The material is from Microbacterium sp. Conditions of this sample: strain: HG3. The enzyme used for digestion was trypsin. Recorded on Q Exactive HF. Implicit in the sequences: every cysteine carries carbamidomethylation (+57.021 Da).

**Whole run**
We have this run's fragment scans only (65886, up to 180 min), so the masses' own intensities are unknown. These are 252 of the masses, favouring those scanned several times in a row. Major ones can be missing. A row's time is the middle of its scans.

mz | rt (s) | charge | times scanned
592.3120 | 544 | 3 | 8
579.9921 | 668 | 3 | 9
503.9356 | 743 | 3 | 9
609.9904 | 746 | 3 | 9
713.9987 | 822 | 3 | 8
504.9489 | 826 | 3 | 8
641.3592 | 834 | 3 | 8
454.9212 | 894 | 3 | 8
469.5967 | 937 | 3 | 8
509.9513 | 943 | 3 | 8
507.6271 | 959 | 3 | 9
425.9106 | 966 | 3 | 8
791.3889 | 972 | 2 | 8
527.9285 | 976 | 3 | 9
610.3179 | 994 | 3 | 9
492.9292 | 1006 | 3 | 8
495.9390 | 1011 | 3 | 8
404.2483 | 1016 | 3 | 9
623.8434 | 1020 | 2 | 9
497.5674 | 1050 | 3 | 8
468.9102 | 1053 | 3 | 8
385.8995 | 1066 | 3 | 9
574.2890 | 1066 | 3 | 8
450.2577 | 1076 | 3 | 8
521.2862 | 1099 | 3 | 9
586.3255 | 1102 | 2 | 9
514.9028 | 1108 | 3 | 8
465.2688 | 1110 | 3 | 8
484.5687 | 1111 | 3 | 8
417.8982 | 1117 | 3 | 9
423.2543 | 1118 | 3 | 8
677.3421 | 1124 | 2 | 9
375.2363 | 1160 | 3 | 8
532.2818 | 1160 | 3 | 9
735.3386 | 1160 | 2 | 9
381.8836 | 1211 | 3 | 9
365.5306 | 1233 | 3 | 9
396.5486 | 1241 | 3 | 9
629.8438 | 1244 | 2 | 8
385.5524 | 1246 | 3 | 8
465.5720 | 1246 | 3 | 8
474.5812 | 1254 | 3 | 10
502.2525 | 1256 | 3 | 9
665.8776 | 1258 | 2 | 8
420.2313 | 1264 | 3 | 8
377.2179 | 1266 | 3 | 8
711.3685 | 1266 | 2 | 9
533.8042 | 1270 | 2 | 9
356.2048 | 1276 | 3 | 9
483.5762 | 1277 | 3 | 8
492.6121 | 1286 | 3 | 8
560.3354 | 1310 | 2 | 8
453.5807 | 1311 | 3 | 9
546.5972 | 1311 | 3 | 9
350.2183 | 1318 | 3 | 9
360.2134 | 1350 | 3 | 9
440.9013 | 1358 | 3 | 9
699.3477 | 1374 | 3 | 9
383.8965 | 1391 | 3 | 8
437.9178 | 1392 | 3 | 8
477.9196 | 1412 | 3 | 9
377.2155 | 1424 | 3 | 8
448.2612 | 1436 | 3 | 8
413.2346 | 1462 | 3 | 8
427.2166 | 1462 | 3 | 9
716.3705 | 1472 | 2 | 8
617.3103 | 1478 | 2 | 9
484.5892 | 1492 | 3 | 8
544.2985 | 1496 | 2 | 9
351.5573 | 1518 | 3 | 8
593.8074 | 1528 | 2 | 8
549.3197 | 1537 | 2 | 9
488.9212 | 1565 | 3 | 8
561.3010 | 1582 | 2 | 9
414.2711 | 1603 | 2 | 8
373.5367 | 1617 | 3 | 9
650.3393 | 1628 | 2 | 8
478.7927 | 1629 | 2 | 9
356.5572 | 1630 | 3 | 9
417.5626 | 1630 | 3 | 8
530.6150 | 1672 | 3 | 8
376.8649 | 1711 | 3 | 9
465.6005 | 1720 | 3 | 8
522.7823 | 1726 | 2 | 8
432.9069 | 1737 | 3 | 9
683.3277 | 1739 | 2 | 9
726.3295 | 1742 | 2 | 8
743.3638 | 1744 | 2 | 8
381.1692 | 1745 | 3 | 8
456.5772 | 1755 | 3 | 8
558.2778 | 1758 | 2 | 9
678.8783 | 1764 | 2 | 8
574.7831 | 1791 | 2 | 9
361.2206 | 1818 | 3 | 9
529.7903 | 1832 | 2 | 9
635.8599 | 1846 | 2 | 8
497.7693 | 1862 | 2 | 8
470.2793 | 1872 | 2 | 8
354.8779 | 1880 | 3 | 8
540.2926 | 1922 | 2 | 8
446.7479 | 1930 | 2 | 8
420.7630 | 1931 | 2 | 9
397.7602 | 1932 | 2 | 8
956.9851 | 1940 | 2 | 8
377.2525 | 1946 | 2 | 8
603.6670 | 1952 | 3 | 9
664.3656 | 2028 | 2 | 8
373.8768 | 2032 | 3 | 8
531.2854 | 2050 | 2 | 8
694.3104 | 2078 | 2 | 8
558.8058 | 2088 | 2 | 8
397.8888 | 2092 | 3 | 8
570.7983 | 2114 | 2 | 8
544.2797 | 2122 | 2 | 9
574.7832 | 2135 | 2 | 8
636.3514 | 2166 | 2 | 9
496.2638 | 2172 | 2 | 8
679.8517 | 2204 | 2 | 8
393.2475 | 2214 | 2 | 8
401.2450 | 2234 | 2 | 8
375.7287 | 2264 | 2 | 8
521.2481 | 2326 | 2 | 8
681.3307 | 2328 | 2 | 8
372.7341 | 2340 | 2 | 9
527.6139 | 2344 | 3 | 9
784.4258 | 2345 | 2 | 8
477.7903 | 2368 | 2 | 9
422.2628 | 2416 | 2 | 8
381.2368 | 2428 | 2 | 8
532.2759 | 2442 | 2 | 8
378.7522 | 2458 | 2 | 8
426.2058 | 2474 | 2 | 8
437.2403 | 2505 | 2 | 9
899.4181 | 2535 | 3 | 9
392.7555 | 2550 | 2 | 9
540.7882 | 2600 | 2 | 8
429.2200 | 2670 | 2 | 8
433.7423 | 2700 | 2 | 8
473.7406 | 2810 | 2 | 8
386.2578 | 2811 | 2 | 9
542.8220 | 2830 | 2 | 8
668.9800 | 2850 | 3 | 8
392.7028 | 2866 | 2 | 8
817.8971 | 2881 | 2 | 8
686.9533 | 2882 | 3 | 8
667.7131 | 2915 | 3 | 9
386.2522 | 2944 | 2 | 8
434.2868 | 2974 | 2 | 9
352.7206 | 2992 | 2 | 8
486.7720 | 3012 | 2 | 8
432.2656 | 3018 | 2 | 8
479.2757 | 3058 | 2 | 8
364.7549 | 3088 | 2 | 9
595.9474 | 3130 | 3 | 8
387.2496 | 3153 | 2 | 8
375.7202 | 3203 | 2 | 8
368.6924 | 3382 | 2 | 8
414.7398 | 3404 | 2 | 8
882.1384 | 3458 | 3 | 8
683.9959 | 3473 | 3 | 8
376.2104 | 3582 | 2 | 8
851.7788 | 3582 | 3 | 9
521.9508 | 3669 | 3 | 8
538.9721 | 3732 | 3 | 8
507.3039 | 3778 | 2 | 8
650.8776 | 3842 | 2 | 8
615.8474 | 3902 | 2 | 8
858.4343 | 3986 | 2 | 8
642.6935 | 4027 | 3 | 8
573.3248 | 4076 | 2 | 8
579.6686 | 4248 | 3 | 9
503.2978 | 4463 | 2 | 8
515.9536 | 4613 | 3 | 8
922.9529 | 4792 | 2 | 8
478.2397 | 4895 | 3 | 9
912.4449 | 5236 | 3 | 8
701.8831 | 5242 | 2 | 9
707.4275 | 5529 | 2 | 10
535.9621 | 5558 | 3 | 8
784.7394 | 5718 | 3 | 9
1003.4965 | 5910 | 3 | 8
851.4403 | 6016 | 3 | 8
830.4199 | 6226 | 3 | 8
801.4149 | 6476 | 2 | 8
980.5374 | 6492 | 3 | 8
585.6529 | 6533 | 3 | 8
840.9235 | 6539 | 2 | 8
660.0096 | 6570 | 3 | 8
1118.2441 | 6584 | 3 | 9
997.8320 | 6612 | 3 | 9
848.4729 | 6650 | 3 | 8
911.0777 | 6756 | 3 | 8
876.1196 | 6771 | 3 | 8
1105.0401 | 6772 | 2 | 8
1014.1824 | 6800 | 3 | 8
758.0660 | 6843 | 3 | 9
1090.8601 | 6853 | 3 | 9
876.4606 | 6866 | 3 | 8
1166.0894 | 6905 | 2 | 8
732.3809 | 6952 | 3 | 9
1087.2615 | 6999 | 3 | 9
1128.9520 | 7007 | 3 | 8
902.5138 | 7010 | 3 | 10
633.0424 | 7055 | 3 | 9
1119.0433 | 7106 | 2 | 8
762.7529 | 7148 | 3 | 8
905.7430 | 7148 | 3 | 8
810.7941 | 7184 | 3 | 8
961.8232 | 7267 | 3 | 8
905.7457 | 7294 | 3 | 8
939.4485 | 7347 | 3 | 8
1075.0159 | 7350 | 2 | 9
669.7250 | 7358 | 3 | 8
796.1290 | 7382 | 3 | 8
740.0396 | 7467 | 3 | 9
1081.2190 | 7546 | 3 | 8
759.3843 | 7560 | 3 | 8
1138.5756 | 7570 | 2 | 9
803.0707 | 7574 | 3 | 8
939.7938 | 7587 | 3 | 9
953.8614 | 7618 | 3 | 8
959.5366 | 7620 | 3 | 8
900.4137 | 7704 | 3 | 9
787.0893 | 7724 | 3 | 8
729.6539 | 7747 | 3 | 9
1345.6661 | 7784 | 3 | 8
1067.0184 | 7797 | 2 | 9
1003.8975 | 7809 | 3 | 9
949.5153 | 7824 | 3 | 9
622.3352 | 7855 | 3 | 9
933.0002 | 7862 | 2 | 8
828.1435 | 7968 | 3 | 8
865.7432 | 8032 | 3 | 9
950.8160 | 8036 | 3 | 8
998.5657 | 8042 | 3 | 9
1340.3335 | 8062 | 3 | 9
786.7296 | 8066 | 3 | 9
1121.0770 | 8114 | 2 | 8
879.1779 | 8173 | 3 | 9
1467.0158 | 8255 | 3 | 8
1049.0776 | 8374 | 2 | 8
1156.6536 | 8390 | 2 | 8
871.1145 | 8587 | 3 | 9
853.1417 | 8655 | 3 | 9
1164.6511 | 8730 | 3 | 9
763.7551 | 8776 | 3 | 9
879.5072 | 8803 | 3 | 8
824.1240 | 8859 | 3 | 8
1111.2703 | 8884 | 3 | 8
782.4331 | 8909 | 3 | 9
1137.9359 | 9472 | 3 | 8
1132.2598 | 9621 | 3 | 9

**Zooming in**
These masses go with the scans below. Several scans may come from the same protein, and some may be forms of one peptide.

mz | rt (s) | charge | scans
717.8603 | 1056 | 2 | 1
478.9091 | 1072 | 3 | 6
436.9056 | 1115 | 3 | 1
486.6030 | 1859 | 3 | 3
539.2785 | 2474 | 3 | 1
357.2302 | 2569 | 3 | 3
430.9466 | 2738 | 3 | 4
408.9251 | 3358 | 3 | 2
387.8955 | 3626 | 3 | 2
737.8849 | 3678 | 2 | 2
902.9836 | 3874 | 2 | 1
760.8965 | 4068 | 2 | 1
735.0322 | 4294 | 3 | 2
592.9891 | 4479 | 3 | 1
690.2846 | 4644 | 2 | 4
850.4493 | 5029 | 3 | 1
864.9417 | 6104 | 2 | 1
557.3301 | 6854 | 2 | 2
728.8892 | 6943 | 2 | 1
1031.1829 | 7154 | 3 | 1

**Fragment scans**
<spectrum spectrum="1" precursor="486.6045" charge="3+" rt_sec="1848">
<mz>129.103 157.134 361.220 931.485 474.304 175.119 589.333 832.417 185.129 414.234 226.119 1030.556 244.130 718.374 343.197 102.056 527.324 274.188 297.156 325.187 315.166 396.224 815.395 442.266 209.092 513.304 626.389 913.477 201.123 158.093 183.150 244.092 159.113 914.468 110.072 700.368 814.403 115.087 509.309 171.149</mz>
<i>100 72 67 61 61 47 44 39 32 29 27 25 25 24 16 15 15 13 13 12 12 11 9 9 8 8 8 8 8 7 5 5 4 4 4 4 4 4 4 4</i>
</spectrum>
Peptide call: LADKVVNEDLSVR
Probability: 0.99
Alternative assignments: -
From: ParB/RepB/Spo0J family partition protein (PWF71_17575, A0AAJ5VB99, Microbacterium maritypicum)
Annotated peaks:
a2: 157.134
y3: 361.220
y8: 931.485
y4: 474.304
y1: 175.119
y5: 589.333
y7: 832.417
b2: 185.129
int ADKV: 414.234
y9: 1030.556
int DK: 244.130
y6: 718.374
int DKV: 343.197
E immonium: 102.056
b5: 527.324
y2: 274.188
int ADK: 315.166
y7-NH3: 815.395
int DKVV: 442.266
b6: 626.389
y8-H2O: 913.477
int LS: 201.123
y1-NH3: 158.093
int NE: 244.092
y8-NH3: 914.468
y6-H2O: 700.368
y7-H2O: 814.403
b5-H2O: 509.309

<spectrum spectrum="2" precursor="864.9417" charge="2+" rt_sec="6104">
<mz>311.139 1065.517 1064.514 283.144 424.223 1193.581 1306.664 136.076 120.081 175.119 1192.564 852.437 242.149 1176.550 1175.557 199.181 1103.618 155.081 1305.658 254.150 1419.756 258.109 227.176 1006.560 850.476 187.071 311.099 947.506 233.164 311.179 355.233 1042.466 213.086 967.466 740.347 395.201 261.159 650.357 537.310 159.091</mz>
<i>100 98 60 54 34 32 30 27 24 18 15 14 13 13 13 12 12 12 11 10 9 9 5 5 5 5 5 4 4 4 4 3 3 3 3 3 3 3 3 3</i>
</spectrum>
Peptide call: YFIIQPDLASWGYR
Probability: 0.99
Alternative assignments: -
Annotated peaks:
b2: 311.139
y9: 1064.514
a2: 283.144
b3: 424.223
Y immonium: 136.076
F immonium: 120.081
y1: 175.119
y10: 1192.564
y7: 852.437
int IQ: 242.149
y10-NH3: 1175.557
int II-CO: 199.181
y11: 1305.658
int II: 227.176
int FI-CO: 233.164
int IIQ: 355.233
int PD: 213.086
y8: 967.466
y3: 395.201
int FI: 261.159
b4: 537.310
W immonium: 159.091

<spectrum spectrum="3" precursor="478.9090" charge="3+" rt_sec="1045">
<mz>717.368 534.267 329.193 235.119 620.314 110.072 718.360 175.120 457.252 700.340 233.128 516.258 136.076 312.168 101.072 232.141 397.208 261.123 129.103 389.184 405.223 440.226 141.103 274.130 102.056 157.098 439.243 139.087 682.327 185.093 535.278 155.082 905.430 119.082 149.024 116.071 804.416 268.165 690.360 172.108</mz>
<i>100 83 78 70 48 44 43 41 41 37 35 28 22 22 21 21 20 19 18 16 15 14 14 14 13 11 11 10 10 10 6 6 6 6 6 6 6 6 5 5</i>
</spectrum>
Peptide call: HPGLEPSPYQPGR
Probability: 0.99
Alternative assignments: -
From: Phosphatidylglycerol--prolipoprotein diacylglyceryl transferase (lgt, A0AAJ5VE84, Microbacterium maritypicum)
Annotated peaks:
y6: 717.368
b5: 534.267
y3: 329.193
b2: 235.119
y5: 620.314
H immonium: 110.072
b7: 718.360
y1: 175.120
y4: 457.252
b7-H2O: 700.340
int PY-CO: 233.128
b5-H2O: 516.258
Y immonium: 136.076
y3-NH3: 312.168
Q immonium: 101.072
y2: 232.141
int PGLE: 397.208
int PY: 261.123
int PYQ: 389.184
b4: 405.223
y4-NH3: 440.226
b3-H2O: 274.130
E immonium: 102.056
int PS-CO: 157.098
y4-H2O: 439.243
int PS: 185.093
int PG: 155.082
int PGL: 268.165
a7: 690.360

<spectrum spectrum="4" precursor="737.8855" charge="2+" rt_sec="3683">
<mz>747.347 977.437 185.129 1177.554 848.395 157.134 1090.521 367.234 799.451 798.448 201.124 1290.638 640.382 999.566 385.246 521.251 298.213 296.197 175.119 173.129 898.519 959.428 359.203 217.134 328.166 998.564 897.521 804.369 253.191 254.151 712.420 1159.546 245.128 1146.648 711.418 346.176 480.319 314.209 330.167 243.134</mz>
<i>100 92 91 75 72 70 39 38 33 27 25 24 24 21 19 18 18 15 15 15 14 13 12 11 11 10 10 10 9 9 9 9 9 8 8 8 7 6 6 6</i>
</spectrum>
Peptide call: AILSLETPESMQR
Probability: 0.99
Alternative assignments: -
From: ParB/RepB/Spo0J family partition protein (PWF71_17575, A0AAJ5VB99, Microbacterium maritypicum)
Annotated peaks:
y6: 747.347
y8: 977.437
b2: 185.129
y10: 1177.554
y7: 848.395
a2: 157.134
y9: 1090.521
b4-H2O: 367.234
int LS: 201.124
y11: 1290.638
b4: 385.246
y4: 521.251
b3: 298.213
int ILS-H2O: 296.197
y1: 175.119
int LS-CO: 173.129
y8-H2O: 959.428
y10-H2O: 1159.546
b5-H2O: 480.319
int ILS: 314.209
int SLE: 330.167
int LE: 243.134
Likely co-fragmented peptide: SGSPFTVSAPALPSR, charge 2, m/z 737.39; its peaks: y3 359.203, y6 640.382, y7 711.418, y8 798.448, y9 897.521, y10 998.564

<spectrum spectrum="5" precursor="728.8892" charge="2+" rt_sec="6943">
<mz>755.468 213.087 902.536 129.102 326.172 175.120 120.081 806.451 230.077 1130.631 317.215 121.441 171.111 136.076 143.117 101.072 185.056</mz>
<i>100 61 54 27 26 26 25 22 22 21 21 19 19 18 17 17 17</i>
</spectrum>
Peptide call: DNPDLFPILDGLK
Probability: 0.90
Alternative assignments: -
Annotated peaks:
y7: 755.468
int PD: 213.087
y8: 902.536
y1-H2O: 129.102
int PDL: 326.172
F immonium: 120.081
b2: 230.077
y10: 1130.631
y3: 317.215
int GL: 171.111
int GL-CO: 143.117

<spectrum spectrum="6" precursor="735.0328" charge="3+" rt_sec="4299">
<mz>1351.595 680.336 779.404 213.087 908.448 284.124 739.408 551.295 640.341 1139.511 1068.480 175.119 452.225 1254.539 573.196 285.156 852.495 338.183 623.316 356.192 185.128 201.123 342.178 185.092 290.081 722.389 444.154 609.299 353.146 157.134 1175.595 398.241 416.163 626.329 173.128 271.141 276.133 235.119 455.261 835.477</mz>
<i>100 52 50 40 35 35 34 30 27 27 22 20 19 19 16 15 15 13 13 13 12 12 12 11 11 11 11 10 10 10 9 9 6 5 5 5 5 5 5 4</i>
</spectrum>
Peptide call: IAGGVAGNVIPDACEVEVNYR
Probability: 0.99
Alternative assignments: -
From: Succinyl-diaminopimelate desuccinylase (dapE, A0AAJ5V8N6, Microbacterium maritypicum)
Annotated peaks:
y11: 1351.595
y5: 680.336
y6: 779.404
int PD: 213.087
y7: 908.448
int PDA: 284.124
b9: 739.408
y4: 551.295
b8: 640.341
y9: 1139.511
y8: 1068.480
y1: 175.119
y3: 452.225
y10: 1254.539
int PDACE: 573.196
int AGGV: 285.156
b10: 852.495
y2: 338.183
b8-NH3: 623.316
b2: 185.128
int VAGN: 342.178
int PD-CO: 185.092
int CE: 290.081
b9-NH3: 722.389
int PDAC: 444.154
a2: 157.134
b5: 398.241
int GNV: 271.141

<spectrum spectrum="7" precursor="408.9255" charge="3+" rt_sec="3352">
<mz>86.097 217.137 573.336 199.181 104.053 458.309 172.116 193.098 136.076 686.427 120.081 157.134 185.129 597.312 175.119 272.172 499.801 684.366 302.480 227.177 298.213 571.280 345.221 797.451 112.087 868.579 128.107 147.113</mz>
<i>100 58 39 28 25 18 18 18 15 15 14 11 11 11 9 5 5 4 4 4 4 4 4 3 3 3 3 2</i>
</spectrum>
Peptide call: LLALLICRPR
Probability: 0.80
Alternative assignments: -
From: DNA alkylation repair protein (NMQ05_01550, A0ACD4B7H3, Microbacterium maritypicum), if the peptide is right
Annotated peaks:
L/I immonium: 86.097
a2: 199.181
y1: 175.119
y2: 272.172
y8++: 499.801
y5-NH3: 684.366
b2: 227.177
b3: 298.213
y4-NH3: 571.280
y6-NH3: 797.451
R-NH3 immonium: 112.087

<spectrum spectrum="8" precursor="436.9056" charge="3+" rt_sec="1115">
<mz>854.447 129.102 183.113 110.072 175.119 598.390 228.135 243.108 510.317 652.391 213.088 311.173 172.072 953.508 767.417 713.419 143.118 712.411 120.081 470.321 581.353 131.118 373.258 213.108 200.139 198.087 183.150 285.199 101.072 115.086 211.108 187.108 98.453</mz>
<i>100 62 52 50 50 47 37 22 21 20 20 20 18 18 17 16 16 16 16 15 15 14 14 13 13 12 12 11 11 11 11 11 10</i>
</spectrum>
Peptide call: LNGAVSDAAHVVR
Probability: 0.99
Alternative assignments: -
Annotated peaks:
y8: 854.447
H immonium: 110.072
y1: 175.119
b2: 228.135
int NGA: 243.108
y4: 510.317
y6: 652.391
int NG: 172.072
y9: 953.508
y7: 767.417
y5: 581.353
y3: 373.258
a2: 200.139
b2-NH3: 211.108
int VS: 187.108

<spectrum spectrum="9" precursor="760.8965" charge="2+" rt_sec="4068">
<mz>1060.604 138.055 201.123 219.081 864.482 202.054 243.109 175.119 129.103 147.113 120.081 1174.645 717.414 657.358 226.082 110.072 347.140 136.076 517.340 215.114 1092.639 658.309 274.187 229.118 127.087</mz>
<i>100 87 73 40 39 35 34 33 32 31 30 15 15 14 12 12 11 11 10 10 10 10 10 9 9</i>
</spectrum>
Peptide call: AM(ox)QNPVFAEIVGTK
Probability: 0.99
Alternative assignments: -
Annotated peaks:
y10: 1060.604
b2: 219.081
y8: 864.482
int QN: 243.109
y1-H2O: 129.103
y1: 147.113
F immonium: 120.081
y11: 1174.645
y7: 717.414
int PVFAEI: 657.358
b3: 347.140
y5: 517.340
int QN-CO: 215.114

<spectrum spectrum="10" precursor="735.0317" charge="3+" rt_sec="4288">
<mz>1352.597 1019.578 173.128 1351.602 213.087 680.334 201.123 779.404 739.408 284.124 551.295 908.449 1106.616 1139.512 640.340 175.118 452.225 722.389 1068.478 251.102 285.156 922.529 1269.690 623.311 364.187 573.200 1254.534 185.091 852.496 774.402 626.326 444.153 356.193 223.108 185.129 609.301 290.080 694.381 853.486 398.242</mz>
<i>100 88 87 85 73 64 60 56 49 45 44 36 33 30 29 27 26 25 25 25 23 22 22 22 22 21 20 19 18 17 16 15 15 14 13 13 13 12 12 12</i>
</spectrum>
The same precursor as scan 6 and at about the same time. Recurring here: that scan's y4, y5, y6, y7, y8, y9, y10 and y11.
Peptide call: IAGGVAGNVIPDACEVEVNYR
Probability: 0.99
Alternative assignments: -
From: Succinyl-diaminopimelate desuccinylase (dapE, A0AAJ5V8N6, Microbacterium maritypicum)
Annotated peaks:
y11 iso1: 1352.597
y11: 1351.602
int PD: 213.087
y5: 680.334
y6: 779.404
b9: 739.408
int PDA: 284.124
y4: 551.295
y7: 908.449
y9: 1139.512
b8: 640.340
y1: 175.118
y3: 452.225
b9-NH3: 722.389
y8: 1068.478
int AGGV: 285.156
b8-NH3: 623.311
int PDACE: 573.200
y10: 1254.534
int PD-CO: 185.091
b10: 852.496
int PDAC: 444.153
b2: 185.129
int CE: 290.080
b5: 398.242
Likely co-fragmented peptide: SLYSPGYETLLVK, charge 2, m/z 735.40; its peaks: b2 201.123, b3 364.187, y8 922.529, y9 1019.578, y10 1106.616

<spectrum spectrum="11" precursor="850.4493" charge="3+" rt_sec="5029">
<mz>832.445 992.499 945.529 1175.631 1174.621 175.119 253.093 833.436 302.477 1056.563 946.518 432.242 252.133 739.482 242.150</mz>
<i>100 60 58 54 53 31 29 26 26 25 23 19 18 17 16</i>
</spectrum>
Peptide call: DHTRPNTLGPATLTQLGETLDGLK with an M+1 precursor
Probability: 0.85
Alternative assignments: -
From: 3-hydroxyacyl-CoA dehydrogenase (MLI01_19590, A0A4Y4B9V7, Microbacterium maritypicum)
Annotated peaks:
y8: 832.445
b9: 992.499
y9: 945.529
y11 iso1: 1175.631
y11: 1174.621
b2: 253.093
y10-NH3: 1056.563
y4: 432.242
int QL: 242.150

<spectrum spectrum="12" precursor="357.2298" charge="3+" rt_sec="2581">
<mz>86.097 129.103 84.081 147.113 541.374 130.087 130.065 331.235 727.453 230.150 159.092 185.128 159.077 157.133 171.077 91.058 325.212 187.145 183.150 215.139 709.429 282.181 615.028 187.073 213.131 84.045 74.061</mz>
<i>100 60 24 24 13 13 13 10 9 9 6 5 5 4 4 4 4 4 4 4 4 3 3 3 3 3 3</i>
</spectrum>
Peptide call: LTKWPIAIK
Probability: 0.99
Alternative assignments: -
From: 3-hydroxyacyl-CoA dehydrogenase (MLI01_19590, A0A4Y4B9V7, Microbacterium maritypicum)
Annotated peaks:
L/I immonium: 86.097
y1-H2O: 129.103
K-NH3 immonium: 84.081
y1: 147.113
y5: 541.374
y1-NH3: 130.087
y3: 331.235
y6: 727.453
int TK: 230.150
W immonium: 159.092
int IA: 185.128
int IA-CO: 157.133
a2: 187.145
b2: 215.139
int PIA: 282.181
y1++: 74.061

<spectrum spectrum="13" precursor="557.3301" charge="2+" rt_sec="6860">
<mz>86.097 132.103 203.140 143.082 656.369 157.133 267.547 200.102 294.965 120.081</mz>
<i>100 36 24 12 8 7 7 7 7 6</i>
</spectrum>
Peptide call: AQTLELIAAAL
Probability: 0.90
Alternative assignments: -
From: LLM class flavin-dependent oxidoreductase (F6W70_01985, A0AAD3ZZA0, Microbacterium maritypicum)
Annotated peaks:
L/I immonium: 86.097
y1: 132.103
y2: 203.140
int AA: 143.082
b6: 656.369
b2: 200.102

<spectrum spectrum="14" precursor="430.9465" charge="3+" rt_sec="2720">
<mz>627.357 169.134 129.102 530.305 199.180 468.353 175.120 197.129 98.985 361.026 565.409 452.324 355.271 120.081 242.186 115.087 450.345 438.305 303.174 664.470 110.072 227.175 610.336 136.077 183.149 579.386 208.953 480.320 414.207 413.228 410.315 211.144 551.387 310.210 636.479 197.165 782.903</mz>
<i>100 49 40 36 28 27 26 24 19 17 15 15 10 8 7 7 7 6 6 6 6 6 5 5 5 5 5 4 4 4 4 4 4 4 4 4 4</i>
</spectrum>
Peptide call: LLKLPVPVQQR
Probability: 0.99
Alternative assignments: -
From: ParB/RepB/Spo0J family partition protein (PWF71_17575, A0AAJ5VB99, Microbacterium maritypicum)
Annotated peaks:
y5: 627.357
b3-H2O++: 169.134
y4: 530.305
a2: 199.180
b4: 468.353
y1: 175.120
int PV: 197.129
b5: 565.409
int LKLP: 452.324
b3: 355.271
int LK: 242.186
b4-H2O: 450.345
int KLPV: 438.305
y2: 303.174
b6: 664.470
b2: 227.175
y5-NH3: 610.336
int LP-CO: 183.149
y3-NH3: 414.207
y3-H2O: 413.228
int LP: 211.144
int LPV: 310.210
a6: 636.479

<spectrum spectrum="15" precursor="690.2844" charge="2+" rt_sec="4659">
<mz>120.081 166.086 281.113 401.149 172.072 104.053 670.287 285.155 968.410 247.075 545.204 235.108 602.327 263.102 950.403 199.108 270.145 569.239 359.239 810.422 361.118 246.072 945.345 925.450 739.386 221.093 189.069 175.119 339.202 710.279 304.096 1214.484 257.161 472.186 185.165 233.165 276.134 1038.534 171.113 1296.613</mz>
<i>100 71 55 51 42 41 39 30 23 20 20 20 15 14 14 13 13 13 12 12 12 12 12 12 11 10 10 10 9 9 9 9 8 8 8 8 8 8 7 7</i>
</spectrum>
Peptide call: TPAPMGDPSGGMDF
Probability: 0.90
Alternative assignments: -
Annotated peaks:
F immonium: 120.081
y1: 166.086
y2: 281.113
int PMGD: 401.149
M immonium: 104.053
b7: 670.287
b11: 968.410
int MD: 247.075
int PSGGMD: 545.204
y2-H2O: 263.102
b11-H2O: 950.403
b2: 199.108
b3: 270.145
int PAPMGD: 569.239
int GGMD: 361.118
int MG: 189.069
y7: 710.279
int MGD: 304.096
b13: 1214.484
a2: 171.113

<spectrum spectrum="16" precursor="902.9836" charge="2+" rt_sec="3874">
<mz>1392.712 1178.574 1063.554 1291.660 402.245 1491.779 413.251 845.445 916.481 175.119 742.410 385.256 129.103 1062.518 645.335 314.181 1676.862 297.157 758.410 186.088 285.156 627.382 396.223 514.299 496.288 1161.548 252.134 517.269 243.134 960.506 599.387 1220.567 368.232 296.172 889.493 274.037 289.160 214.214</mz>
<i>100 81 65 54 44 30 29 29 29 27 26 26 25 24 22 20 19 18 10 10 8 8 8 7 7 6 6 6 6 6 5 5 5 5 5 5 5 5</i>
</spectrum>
Peptide call: KGQVTIDFASIQDLNR
Probability: 0.99
Alternative assignments: -
From: ParB/RepB/Spo0J family partition protein (PWF71_17575, A0AAJ5VB99, Microbacterium maritypicum)
Annotated peaks:
y12: 1392.712
y10: 1178.574
y9: 1063.554
y11: 1291.660
y3: 402.245
y13: 1491.779
b4: 413.251
y7: 845.445
y8: 916.481
y1: 175.119
b7: 742.410
a4: 385.256
y5: 645.335
b3: 314.181
y15: 1676.862
b3-NH3: 297.157
y6: 758.410
int GQ: 186.088
int GQV: 285.156
b6: 627.382
b4-NH3: 396.223
b5: 514.299
b5-H2O: 496.288
y10-NH3: 1161.548
y4: 517.269
b9: 960.506
a6: 599.387
b3-H2O: 296.172
y2: 289.160

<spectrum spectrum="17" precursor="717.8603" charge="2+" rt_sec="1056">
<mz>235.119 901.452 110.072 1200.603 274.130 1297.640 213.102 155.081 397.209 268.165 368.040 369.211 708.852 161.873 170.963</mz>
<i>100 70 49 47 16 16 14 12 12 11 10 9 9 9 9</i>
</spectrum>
Peptide call: HPGLEPSPYQPGR
Probability: 0.90
Alternative assignments: -
From: Phosphatidylglycerol--prolipoprotein diacylglyceryl transferase (lgt, A0AAJ5VE84, Microbacterium maritypicum)
Annotated peaks:
b2: 235.119
y8: 901.452
H immonium: 110.072
y11: 1200.603
b3-H2O: 274.130
y12: 1297.640
int PG: 155.081
int PGLE: 397.209
int PGL: 268.165
parent-H2O++: 708.852

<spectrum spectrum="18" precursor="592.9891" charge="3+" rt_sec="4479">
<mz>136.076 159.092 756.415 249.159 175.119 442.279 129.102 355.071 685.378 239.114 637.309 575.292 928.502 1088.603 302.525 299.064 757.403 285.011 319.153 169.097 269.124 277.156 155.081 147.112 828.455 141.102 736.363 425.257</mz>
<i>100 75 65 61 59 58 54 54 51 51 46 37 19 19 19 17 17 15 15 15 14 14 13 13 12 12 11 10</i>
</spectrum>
Peptide call: DRLHDVLTAAGWPAVR
Probability: 0.90
Alternative assignments: -
Annotated peaks:
W immonium: 159.092
y7: 756.415
y1: 175.119
y4: 442.279
y6: 685.378
b5: 637.309
y9: 928.502
b5++: 319.153
int PA: 169.097
int PA-CO: 141.102
y4-NH3: 425.257

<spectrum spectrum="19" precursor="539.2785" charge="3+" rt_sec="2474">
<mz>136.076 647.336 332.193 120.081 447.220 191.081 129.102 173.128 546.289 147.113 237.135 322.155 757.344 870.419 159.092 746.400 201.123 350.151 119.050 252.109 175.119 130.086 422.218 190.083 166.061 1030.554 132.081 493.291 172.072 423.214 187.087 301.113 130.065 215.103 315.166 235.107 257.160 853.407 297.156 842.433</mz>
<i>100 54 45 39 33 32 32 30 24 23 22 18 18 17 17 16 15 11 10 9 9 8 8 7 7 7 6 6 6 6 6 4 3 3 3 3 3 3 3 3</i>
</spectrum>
Peptide call: YWVHNGLVTVDGQK
Probability: 0.99
Alternative assignments: -
From: a variant or close relative of Cysteine--tRNA ligase (cysS, A0AAJ5SI52, Microbacterium maritypicum)
Annotated peaks:
Y immonium: 136.076
y6: 647.336
y3: 332.193
y4: 447.220
y1-H2O: 129.102
int VT-CO: 173.128
y5: 546.289
y1: 147.113
int VH: 237.135
a2: 322.155
b6: 757.344
b7: 870.419
W immonium: 159.092
y7: 746.400
int VT: 201.123
b2: 350.151
int HN: 252.109
y1-NH3: 130.086
int HNGL: 422.218
y10: 1030.554
int NG: 172.072
int WVH: 423.214
int DGQ: 301.113
int VD: 215.103
y3-NH3: 315.166
y2-H2O: 257.160
b7-NH3: 853.407
a7: 842.433

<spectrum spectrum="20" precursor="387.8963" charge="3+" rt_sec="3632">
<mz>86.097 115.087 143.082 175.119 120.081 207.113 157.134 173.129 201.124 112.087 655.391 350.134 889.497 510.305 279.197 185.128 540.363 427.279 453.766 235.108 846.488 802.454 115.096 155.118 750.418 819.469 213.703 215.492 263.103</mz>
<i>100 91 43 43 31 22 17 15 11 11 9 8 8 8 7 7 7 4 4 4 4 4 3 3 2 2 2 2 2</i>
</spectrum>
Peptide call: AALSFDLLRR
Probability: 0.99
Alternative assignments: -
From: Cysteine--tRNA ligase (cysS, A0AAJ5SI52, Microbacterium maritypicum)
Annotated peaks:
L/I immonium: 86.097
a2: 115.087
b2: 143.082
y1: 175.119
F immonium: 120.081
int SF-CO: 207.113
int AL-CO: 157.134
int LS-CO: 173.129
int LS: 201.124
R-NH3 immonium: 112.087
y5-NH3: 655.391
int SFD: 350.134
y7-NH3: 889.497
y8++: 510.305
y4++: 279.197
int AL: 185.128
y4-NH3: 540.363
y3-NH3: 427.279
y7++: 453.766
int SF: 235.108
y6-NH3: 802.454
int FD: 263.103

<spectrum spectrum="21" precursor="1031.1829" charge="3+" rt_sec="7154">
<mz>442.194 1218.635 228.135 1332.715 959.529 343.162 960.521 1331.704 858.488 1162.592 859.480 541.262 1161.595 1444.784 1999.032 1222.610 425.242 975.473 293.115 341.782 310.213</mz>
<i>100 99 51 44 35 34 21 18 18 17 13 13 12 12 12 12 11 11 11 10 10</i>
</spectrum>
Peptide call: none found
Part of the spectrum fits: GVADPTGADPLVEYEMLLGMATGQAEAVRK, charge 3, m/z 1030.52; its peaks: b3 228.135, b4 343.162, b6 541.262, y9 959.529, y13 1331.704

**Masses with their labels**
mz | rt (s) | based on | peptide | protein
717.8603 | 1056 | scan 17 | HPGLEPSPYQPGR | lgt
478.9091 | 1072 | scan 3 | HPGLEPSPYQPGR | lgt
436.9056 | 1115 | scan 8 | LNGAVSDAAHVVR | -
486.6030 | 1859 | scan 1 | LADKVVNEDLSVR | ParB/RepB/Spo0J family partition protein (A0AAJ5VB99)
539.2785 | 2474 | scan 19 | YWVHNGLVTVDGQK | a variant or close relative of cysS
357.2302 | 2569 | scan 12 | LTKWPIAIK | 3-hydroxyacyl-CoA dehydrogenase (A0A4Y4B9V7)
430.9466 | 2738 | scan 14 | LLKLPVPVQQR | ParB/RepB/Spo0J family partition protein (A0AAJ5VB99)
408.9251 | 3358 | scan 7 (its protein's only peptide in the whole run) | LLALLICRPR (uncertain) | DNA alkylation repair protein (A0ACD4B7H3), if the peptide is right (rests on one peptide)
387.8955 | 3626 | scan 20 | AALSFDLLRR | cysS
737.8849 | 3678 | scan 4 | AILSLETPESMQR | ParB/RepB/Spo0J family partition protein (A0AAJ5VB99)
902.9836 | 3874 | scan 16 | KGQVTIDFASIQDLNR | ParB/RepB/Spo0J family partition protein (A0AAJ5VB99)
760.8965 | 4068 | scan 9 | AM(ox)QNPVFAEIVGTK | -
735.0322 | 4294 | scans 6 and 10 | IAGGVAGNVIPDACEVEVNYR | dapE
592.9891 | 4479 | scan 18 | DRLHDVLTAAGWPAVR | -
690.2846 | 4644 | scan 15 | TPAPMGDPSGGMDF | -
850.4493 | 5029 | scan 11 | DHTRPNTLGPATLTQLGETLDGLK with an M+1 precursor | 3-hydroxyacyl-CoA dehydrogenase (A0A4Y4B9V7)
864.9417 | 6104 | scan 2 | YFIIQPDLASWGYR | -
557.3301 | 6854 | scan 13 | AQTLELIAAAL | LLM class flavin-dependent oxidoreductase (A0AAD3ZZA0)
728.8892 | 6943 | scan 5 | DNPDLFPILDGLK | -
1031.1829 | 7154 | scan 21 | not assigned | -

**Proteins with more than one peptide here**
- Scans 1, 4, 14 and 16: 4 peptides of ParB/RepB/Spo0J family partition protein (PWF71_17575, A0AAJ5VB99, Microbacterium maritypicum). These scans cover residues 196-206, 219-244 and 294-309 of its 323 residues.
- Scans 11 and 12: 2 peptides of 3-hydroxyacyl-CoA dehydrogenase (MLI01_19590, A0A4Y4B9V7, Microbacterium maritypicum). These scans cover residues 51-74 and 256-264 of its 718 residues.
- Scans 19 and 20: 2 peptides of Cysteine--tRNA ligase (cysS, A0AAJ5SI52, Microbacterium maritypicum) or of its close relatives.